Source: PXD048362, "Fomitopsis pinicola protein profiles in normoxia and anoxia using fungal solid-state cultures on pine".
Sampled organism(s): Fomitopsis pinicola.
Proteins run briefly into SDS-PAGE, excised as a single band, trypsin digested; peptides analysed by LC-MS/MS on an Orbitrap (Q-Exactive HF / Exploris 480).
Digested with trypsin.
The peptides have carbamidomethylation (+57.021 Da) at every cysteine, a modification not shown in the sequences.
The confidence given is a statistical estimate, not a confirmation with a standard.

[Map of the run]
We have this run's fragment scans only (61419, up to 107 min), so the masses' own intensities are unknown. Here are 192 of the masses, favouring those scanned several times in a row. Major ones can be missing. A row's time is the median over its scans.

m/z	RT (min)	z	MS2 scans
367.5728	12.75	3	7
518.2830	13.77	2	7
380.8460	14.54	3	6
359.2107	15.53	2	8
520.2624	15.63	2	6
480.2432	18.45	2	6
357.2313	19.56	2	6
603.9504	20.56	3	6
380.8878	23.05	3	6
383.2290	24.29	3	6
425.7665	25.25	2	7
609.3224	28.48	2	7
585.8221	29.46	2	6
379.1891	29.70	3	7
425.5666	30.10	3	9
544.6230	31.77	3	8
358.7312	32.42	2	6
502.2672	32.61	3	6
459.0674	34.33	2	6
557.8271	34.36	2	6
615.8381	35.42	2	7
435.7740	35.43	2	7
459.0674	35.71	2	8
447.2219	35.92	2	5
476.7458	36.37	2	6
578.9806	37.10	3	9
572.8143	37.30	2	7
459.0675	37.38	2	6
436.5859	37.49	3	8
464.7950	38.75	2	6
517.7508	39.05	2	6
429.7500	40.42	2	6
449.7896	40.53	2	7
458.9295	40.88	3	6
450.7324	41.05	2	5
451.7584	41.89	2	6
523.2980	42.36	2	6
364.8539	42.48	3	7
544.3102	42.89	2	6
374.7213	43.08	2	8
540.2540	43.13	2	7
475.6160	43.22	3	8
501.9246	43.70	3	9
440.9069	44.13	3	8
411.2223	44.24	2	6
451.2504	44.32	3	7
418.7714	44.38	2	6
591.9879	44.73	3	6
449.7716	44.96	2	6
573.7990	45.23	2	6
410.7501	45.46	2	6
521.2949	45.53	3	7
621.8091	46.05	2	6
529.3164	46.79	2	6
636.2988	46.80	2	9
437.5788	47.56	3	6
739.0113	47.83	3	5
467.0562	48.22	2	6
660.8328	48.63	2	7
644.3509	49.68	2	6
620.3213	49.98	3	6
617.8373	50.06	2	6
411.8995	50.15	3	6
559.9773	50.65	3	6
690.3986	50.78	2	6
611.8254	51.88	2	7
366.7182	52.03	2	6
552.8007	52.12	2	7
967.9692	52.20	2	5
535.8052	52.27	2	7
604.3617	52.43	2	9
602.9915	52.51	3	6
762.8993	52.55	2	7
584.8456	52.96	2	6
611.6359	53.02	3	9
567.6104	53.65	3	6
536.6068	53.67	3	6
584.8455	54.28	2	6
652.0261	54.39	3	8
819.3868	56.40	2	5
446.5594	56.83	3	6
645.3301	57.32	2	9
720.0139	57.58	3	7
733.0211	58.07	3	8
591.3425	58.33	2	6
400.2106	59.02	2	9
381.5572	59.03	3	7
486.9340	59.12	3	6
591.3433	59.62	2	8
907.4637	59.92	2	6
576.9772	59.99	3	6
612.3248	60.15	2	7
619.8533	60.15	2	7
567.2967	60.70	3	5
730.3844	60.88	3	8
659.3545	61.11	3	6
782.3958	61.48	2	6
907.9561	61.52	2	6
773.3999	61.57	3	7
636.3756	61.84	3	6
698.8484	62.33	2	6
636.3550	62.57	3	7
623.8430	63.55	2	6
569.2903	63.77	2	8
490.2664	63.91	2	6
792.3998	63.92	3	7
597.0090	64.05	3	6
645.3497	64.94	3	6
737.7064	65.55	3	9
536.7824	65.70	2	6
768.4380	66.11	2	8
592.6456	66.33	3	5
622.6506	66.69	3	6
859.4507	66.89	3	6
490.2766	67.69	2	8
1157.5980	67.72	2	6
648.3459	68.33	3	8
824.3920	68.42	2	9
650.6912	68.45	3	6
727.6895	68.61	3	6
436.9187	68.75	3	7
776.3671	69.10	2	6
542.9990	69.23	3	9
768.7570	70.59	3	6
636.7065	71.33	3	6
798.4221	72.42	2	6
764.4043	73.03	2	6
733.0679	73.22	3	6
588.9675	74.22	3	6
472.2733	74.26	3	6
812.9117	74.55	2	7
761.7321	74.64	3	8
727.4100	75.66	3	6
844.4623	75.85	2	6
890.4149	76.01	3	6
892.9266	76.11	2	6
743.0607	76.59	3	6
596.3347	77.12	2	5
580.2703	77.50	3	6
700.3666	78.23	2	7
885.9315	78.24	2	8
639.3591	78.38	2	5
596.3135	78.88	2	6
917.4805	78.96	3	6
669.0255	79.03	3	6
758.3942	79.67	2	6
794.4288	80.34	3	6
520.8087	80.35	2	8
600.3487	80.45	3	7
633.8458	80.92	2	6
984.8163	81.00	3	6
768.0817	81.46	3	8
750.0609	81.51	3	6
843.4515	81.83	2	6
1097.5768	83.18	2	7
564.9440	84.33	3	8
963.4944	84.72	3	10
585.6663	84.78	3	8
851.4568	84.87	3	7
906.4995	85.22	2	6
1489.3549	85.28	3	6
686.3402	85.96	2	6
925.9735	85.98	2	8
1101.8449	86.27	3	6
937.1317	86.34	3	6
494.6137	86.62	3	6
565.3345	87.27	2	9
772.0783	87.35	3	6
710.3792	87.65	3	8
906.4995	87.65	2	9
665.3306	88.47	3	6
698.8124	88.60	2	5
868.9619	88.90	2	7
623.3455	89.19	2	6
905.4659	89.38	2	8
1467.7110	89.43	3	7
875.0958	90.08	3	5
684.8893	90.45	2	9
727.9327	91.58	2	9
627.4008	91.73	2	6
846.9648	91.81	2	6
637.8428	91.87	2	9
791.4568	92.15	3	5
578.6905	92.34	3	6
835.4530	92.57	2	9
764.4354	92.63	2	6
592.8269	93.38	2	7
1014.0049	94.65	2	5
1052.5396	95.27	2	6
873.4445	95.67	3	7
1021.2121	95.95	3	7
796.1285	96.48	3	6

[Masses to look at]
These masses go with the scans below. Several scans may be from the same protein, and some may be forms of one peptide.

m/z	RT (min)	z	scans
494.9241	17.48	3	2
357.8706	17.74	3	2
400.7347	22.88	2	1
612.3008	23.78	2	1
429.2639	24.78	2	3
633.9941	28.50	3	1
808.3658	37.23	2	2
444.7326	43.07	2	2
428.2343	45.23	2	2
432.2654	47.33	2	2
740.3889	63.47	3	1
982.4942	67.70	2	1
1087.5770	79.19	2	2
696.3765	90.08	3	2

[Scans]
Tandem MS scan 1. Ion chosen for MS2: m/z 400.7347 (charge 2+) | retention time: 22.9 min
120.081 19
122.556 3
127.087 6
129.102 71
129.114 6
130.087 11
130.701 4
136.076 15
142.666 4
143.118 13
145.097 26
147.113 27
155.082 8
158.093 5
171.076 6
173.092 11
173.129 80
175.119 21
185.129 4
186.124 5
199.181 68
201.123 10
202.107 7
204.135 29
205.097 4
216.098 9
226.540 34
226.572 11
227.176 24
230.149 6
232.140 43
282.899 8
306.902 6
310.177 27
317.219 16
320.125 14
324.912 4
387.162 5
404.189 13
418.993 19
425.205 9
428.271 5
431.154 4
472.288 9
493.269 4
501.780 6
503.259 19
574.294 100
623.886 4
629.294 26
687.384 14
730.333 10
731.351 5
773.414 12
Matches:
1. IIAVGDGR, probability 0.99
Source protein: Anaphase-promoting complex subunit 4-like WD40 domain-containing protein (FOMPIDRAFT_1023695, S8FGL1, Fomitopsis schrenkii)
Peak annotations:
129.114  immonium R
158.093  y1-NH3
175.119  y1
199.181  a2
227.176  b2
232.140  y2
387.162  y4-NH3
404.189  y4
503.259  y5
574.294  y6
687.384  y7

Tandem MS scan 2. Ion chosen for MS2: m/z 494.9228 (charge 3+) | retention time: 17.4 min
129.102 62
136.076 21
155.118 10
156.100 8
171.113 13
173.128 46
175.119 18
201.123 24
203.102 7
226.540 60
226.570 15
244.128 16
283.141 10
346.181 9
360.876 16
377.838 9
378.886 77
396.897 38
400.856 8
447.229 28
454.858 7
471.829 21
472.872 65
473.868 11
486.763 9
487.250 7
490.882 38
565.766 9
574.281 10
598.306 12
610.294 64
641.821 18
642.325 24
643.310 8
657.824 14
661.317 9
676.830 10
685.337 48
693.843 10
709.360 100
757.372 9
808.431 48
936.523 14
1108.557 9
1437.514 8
Matches:
1. LSSSGDKVVYTNGR, probability 0.99
Source protein: Anaphase-promoting complex subunit 4-like WD40 domain-containing protein (FOMPIDRAFT_1023695, S8FGL1, Fomitopsis schrenkii)
Peak annotations:
136.076  immonium Y
173.128  a2
175.119  y1
201.123  b2
244.128  DK internal
346.181  y3
447.229  y4
598.306  y11^2+
610.294  y5
641.821  y12^2+
642.325  y12^2+ 13C
676.830  y13-NH3^2+
685.337  y13^2+
709.360  y6
757.372  b8-NH3
808.431  y7
936.523  y8

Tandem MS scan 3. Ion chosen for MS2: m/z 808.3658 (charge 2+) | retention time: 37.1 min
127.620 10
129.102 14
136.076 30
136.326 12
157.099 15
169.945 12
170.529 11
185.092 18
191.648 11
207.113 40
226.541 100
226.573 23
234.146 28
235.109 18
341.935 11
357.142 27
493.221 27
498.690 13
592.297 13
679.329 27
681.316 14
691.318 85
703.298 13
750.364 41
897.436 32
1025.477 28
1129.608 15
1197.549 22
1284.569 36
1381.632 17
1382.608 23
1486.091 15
Matches:
1. YAPSGDQFASVGSDSK, probability 0.99
Source protein: Anaphase-promoting complex subunit 4-like WD40 domain-containing protein (FOMPIDRAFT_1023695, S8FGL1, Fomitopsis schrenkii)
Peak annotations:
129.102  y1-H2O
136.076  immonium Y
157.099  VG internal
185.092  PS internal
207.113  a2
234.146  y2
235.109  b2
357.142  PSGD internal
493.221  y5
592.297  y6
679.329  y7
691.318  y14^2+
750.364  y8
897.436  y9
1197.549  y12
1284.569  y13
1381.632  y14
1382.608  b14

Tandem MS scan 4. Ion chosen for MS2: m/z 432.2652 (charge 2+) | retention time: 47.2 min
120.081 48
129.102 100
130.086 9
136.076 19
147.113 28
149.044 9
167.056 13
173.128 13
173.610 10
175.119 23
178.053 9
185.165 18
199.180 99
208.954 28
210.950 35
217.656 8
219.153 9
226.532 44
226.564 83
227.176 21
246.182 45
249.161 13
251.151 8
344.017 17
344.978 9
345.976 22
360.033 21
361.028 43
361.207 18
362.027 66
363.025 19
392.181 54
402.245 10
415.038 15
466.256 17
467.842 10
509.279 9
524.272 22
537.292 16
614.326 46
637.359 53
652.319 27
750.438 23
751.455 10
Matches:
1. IILYDVK, probability 0.95
Source protein: Anaphase-promoting complex subunit 4-like WD40 domain-containing protein (FOMPIDRAFT_1023695, S8FGL1, Fomitopsis schrenkii)
Peak annotations:
129.102  y1-H2O
130.086  y1-NH3
136.076  immonium Y
147.113  y1
199.180  a2
227.176  b2
246.182  y2
361.207  y3
392.181  LYD internal
524.272  y4
637.359  y5
750.438  y6

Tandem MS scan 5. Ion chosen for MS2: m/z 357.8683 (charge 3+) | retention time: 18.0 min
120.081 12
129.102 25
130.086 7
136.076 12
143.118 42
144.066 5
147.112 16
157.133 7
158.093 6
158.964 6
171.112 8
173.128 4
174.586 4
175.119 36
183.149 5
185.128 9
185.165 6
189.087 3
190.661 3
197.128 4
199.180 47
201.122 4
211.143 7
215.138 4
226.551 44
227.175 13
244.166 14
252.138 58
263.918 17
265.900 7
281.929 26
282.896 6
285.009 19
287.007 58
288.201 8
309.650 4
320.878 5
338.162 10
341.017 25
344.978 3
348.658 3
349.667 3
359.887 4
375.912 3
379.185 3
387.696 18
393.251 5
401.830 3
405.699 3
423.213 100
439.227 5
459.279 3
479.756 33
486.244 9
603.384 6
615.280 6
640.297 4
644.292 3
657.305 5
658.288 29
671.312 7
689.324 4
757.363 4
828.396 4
Matches:
1. IIAVGDGRDR, probability 0.99
Source protein: Anaphase-promoting complex subunit 4-like WD40 domain-containing protein (FOMPIDRAFT_1023695, S8FGL1, Fomitopsis schrenkii)
Peak annotations:
143.118  AV-CO internal
157.133  IA-CO internal
158.093  y1-NH3
171.112  AV internal
175.119  y1
185.128  IA internal
199.180  a2
227.175  b2
252.138  y4^2+
309.650  y5^2+
338.162  y6^2+
379.185  y7-NH3^2+
387.696  y7^2+
423.213  y8^2+
479.756  y9^2+
486.244  y4-NH3
657.305  y6-H2O
658.288  y6-NH3
757.363  y7-NH3
828.396  y8-NH3

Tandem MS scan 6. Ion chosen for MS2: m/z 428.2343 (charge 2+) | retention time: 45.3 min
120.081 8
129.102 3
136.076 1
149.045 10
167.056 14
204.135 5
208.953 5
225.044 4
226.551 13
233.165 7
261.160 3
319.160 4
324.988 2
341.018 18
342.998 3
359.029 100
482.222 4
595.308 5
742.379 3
Matches:
1. IFIYDGK, probability 0.99
Source protein: Anaphase-promoting complex subunit 4-like WD40 domain-containing protein (FOMPIDRAFT_1023695, S8FGL1, Fomitopsis schrenkii)
Peak annotations:
120.081  immonium F
129.102  y1-H2O
136.076  immonium Y
204.135  y2
233.165  a2
261.160  b2
319.160  y3
482.222  y4
595.308  y5
742.379  y6

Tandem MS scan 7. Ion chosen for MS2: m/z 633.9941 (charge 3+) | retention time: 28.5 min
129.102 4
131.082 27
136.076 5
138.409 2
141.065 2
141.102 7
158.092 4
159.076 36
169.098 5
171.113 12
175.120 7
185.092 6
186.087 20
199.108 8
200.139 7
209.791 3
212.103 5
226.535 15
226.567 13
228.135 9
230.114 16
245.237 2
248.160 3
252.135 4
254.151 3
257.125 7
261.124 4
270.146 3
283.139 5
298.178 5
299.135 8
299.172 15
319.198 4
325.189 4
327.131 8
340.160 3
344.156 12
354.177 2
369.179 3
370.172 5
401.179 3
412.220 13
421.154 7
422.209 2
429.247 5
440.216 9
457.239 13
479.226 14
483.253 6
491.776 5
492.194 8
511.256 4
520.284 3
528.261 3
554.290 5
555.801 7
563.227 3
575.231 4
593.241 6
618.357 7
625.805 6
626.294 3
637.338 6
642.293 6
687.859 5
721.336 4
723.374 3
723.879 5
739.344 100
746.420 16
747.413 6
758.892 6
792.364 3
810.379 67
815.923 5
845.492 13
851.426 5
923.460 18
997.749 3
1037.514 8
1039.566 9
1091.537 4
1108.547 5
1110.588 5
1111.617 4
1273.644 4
Matches:
1. TPANAATYAGHVQTATVAR, probability 0.99
Source protein: Anaphase-promoting complex subunit 4-like WD40 domain-containing protein (FOMPIDRAFT_1023695, S8FGL1, Fomitopsis schrenkii)
Peak annotations:
136.076  immonium Y
158.092  y1-NH3
171.113  a2
175.120  y1
199.108  b2
252.135  b3-H2O
270.146  b3
429.247  y4-NH3
483.253  y9-NH3^2+
491.776  y9^2+
520.284  y10^2+
555.801  y11^2+
618.357  y6
637.338  y12^2+
687.859  y13^2+
723.374  y14^2+
746.420  y7
758.892  y15^2+
815.923  y16^2+
845.492  y8
851.426  y17^2+
1039.566  y10
1110.588  y11
1273.644  y12

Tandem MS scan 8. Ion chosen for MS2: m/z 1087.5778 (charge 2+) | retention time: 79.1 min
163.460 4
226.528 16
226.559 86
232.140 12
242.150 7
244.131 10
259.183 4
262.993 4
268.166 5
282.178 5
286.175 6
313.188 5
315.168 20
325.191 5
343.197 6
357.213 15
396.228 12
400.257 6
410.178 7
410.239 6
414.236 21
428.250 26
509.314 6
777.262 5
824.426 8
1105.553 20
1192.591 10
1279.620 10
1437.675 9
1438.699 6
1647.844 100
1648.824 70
Matches:
1. AITAAVPLSASSPTFLAGTADGR, probability 0.90
Source protein: Anaphase-promoting complex subunit 4-like WD40 domain-containing protein (FOMPIDRAFT_1023695, S8FGL1, Fomitopsis schrenkii)
Peak annotations:
232.140  y2
242.150  AAV internal
244.131  TAA internal
268.166  b3-H2O
286.175  b3
343.197  TAAV internal
357.213  b4
400.257  a5
410.239  b5-H2O
428.250  b5
509.314  b6-H2O
824.426  y17^2+
1105.553  y11
1192.591  y12
1279.620  y13
1437.675  y15
1647.844  y17

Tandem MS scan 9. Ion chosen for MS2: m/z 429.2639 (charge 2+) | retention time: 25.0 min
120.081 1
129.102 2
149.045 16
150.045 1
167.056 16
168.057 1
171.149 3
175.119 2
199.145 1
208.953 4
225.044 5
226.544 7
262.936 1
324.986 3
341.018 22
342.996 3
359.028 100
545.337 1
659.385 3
Matches:
1. VVNAVSIR, probability 0.90
Source protein: Anaphase-promoting complex subunit 4-like WD40 domain-containing protein (FOMPIDRAFT_1023695, S8FGL1, Fomitopsis schrenkii)
Peak annotations:
171.149  a2
175.119  y1
199.145  b2
545.337  y5
659.385  y6

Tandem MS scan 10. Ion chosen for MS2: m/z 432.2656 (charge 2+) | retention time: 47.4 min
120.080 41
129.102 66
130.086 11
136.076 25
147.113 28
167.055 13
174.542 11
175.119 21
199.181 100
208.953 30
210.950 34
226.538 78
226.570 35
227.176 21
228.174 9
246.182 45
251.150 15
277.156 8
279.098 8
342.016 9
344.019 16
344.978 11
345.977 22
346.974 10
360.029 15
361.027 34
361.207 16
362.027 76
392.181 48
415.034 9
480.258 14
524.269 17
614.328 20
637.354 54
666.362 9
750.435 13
Same precursor as scan 4 and at about the same time. Recurring here: scan 4's b2, y1, y2, y3, y4, y5 and y6.
Matches:
1. IILYDVK, probability 0.98
Source protein: Anaphase-promoting complex subunit 4-like WD40 domain-containing protein (FOMPIDRAFT_1023695, S8FGL1, Fomitopsis schrenkii)
Peak annotations:
129.102  y1-H2O
130.086  y1-NH3
136.076  immonium Y
147.113  y1
199.181  a2
227.176  b2
246.182  y2
361.207  y3
392.181  LYD internal
524.269  y4
637.354  y5
750.435  y6

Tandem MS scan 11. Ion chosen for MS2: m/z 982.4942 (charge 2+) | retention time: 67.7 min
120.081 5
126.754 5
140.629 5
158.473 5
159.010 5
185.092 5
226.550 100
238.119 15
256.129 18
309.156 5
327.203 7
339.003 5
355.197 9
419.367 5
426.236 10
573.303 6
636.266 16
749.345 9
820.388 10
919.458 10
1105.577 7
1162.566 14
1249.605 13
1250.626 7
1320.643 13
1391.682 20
Matches:
1. FAPSAVAASGSVVAIGGEDMK, probability 0.90
Source protein: Anaphase-promoting complex subunit 4-like WD40 domain-containing protein (FOMPIDRAFT_1023695, S8FGL1, Fomitopsis schrenkii)
Peak annotations:
120.081  immonium F
238.119  APS-H2O internal
256.129  APS internal
355.197  PSAV internal
426.236  PSAVA internal
573.303  b6
636.266  y6
749.345  y7
820.388  y8
919.458  y9
1162.566  y12
1249.605  y13
1320.643  y14
1391.682  y15

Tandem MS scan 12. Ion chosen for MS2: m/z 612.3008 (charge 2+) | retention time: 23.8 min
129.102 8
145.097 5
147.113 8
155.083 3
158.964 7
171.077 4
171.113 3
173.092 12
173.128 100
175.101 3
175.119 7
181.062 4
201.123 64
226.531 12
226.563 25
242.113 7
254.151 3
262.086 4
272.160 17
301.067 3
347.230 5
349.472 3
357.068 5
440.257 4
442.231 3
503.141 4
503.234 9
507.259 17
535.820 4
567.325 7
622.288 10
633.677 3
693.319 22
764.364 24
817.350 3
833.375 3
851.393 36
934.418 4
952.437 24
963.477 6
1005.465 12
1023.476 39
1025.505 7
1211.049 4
Matches:
1. SLATSAADCTVK, probability 0.99
Source protein: Anaphase-promoting complex subunit 4-like WD40 domain-containing protein (FOMPIDRAFT_1023695, S8FGL1, Fomitopsis schrenkii)
Peak annotations:
129.102  y1-H2O
145.097  AT-CO internal
147.113  y1
155.083  AT-H2O internal
173.092  AT internal
173.128  a2
201.123  b2
254.151  b3-H2O
262.086  CT internal
272.160  b3
347.230  y3
442.231  b5-H2O
503.234  y10-H2O^2+
507.259  y4
622.288  y5
693.319  y6
764.364  y7
833.375  y8-H2O
851.393  y8
934.418  y9-H2O
952.437  y9
1005.465  y10-H2O
1023.476  y10

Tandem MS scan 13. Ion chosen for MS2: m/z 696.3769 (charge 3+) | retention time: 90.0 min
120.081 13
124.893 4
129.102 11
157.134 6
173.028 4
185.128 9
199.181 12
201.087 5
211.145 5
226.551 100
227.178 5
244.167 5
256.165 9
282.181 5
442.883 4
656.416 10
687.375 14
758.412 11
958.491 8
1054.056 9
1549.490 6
Matches:
1. ALAVAADATVFVAEAGGVEAVR, probability 0.60
Source protein: Anaphase-promoting complex subunit 4-like WD40 domain-containing protein (FOMPIDRAFT_1023695, S8FGL1, Fomitopsis schrenkii), if the peptide is right
Peak annotations:
120.081  immonium F
157.134  a2
185.128  b2
256.165  b3
687.375  y7
758.412  y8
958.491  y10

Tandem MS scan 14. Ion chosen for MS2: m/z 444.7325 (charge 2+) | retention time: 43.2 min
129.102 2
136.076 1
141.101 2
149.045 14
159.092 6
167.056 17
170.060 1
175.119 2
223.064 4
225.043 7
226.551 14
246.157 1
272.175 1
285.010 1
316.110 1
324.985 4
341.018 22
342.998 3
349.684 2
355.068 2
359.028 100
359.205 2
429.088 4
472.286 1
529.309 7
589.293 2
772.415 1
Matches:
1. LWDVEAR, probability 0.90
Source protein: Anaphase-promoting complex subunit 4-like WD40 domain-containing protein (FOMPIDRAFT_1023695, S8FGL1, Fomitopsis schrenkii)
Peak annotations:
159.092  immonium W
175.119  y1
246.157  y2
272.175  a2
589.293  y5

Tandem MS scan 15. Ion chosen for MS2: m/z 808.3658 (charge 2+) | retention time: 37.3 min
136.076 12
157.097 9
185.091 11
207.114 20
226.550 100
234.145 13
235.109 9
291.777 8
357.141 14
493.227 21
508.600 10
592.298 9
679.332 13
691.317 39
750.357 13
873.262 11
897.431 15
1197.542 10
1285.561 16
The same precursor as scan 3 and at about the same time. The peaks in common include scan 3's y2, y5, y6, y7, y8, y9, y12 and y14^2+.
Matches:
1. YAPSGDQFASVGSDSK, probability 0.99
Source protein: Anaphase-promoting complex subunit 4-like WD40 domain-containing protein (FOMPIDRAFT_1023695, S8FGL1, Fomitopsis schrenkii)
Peak annotations:
136.076  immonium Y
157.097  VG internal
185.091  PS internal
207.114  a2
234.145  y2
235.109  b2
357.141  PSGD internal
493.227  y5
592.298  y6
679.332  y7
691.317  y14^2+
750.357  y8
897.431  y9
1197.542  y12

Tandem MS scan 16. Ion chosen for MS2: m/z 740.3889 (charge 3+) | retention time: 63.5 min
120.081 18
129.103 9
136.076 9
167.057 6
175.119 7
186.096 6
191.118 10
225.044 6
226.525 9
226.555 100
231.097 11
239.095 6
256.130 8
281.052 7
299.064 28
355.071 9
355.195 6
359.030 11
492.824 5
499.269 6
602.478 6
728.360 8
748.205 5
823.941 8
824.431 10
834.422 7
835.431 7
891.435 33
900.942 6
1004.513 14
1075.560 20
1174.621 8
Compared with scan 11, the neutral mass is about 255.17 Da heavier. Moved by the same mass: scan 11's y6 to 891.435 (y8 here), y7 to 1004.513 (y9 here), y8 to 1075.560 (y10 here), y9 to 1174.621 (y11 here).
Matches:
1. FAPSAVAASGSVVAIGGEDMKVR, probability 0.90
Source protein: Anaphase-promoting complex subunit 4-like WD40 domain-containing protein (FOMPIDRAFT_1023695, S8FGL1, Fomitopsis schrenkii)
Peak annotations:
120.081  immonium F
175.119  y1
191.118  a2
256.130  APS internal
823.941  y17^2+
834.422  y7
835.431  y7 13C
891.435  y8
1004.513  y9
1075.560  y10
1174.621  y11

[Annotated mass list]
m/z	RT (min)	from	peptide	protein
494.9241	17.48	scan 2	LSSSGDKVVYTNGR	Anaphase-promoting complex subunit 4-like WD40 domain-containing protein (S8FGL1)
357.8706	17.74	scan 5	IIAVGDGRDR	Anaphase-promoting complex subunit 4-like WD40 domain-containing protein (S8FGL1)
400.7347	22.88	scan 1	IIAVGDGR	Anaphase-promoting complex subunit 4-like WD40 domain-containing protein (S8FGL1)
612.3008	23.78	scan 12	SLATSAADCTVK	Anaphase-promoting complex subunit 4-like WD40 domain-containing protein (S8FGL1)
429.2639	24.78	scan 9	VVNAVSIR	Anaphase-promoting complex subunit 4-like WD40 domain-containing protein (S8FGL1)
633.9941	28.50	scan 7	TPANAATYAGHVQTATVAR	Anaphase-promoting complex subunit 4-like WD40 domain-containing protein (S8FGL1)
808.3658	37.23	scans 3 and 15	YAPSGDQFASVGSDSK	Anaphase-promoting complex subunit 4-like WD40 domain-containing protein (S8FGL1)
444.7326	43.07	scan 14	LWDVEAR	Anaphase-promoting complex subunit 4-like WD40 domain-containing protein (S8FGL1)
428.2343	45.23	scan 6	IFIYDGK	Anaphase-promoting complex subunit 4-like WD40 domain-containing protein (S8FGL1)
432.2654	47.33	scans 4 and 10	IILYDVK	Anaphase-promoting complex subunit 4-like WD40 domain-containing protein (S8FGL1)
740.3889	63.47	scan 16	FAPSAVAASGSVVAIGGEDMKVR	Anaphase-promoting complex subunit 4-like WD40 domain-containing protein (S8FGL1)
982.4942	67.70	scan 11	FAPSAVAASGSVVAIGGEDMK	Anaphase-promoting complex subunit 4-like WD40 domain-containing protein (S8FGL1)
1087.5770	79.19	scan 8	AITAAVPLSASSPTFLAGTADGR	Anaphase-promoting complex subunit 4-like WD40 domain-containing protein (S8FGL1)
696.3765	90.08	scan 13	ALAVAADATVFVAEAGGVEAVR (uncertain)	Anaphase-promoting complex subunit 4-like WD40 domain-containing protein (S8FGL1), if the peptide is right

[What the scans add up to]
- Scans 1, 2, 3, 4, 5, 6, 7, 8, 9, 10, 11, 12, 14, 15 and 16: 13 peptides of Anaphase-promoting complex subunit 4-like WD40 domain-containing protein (FOMPIDRAFT_1023695, S8FGL1, Fomitopsis schrenkii). These scans cover residues 23-36, 45-63, 115-124, 146-153, 195-217, 245-263, 320-342, 438-460 and 503-509 of its 597 residues. Scan 13 may belong here too.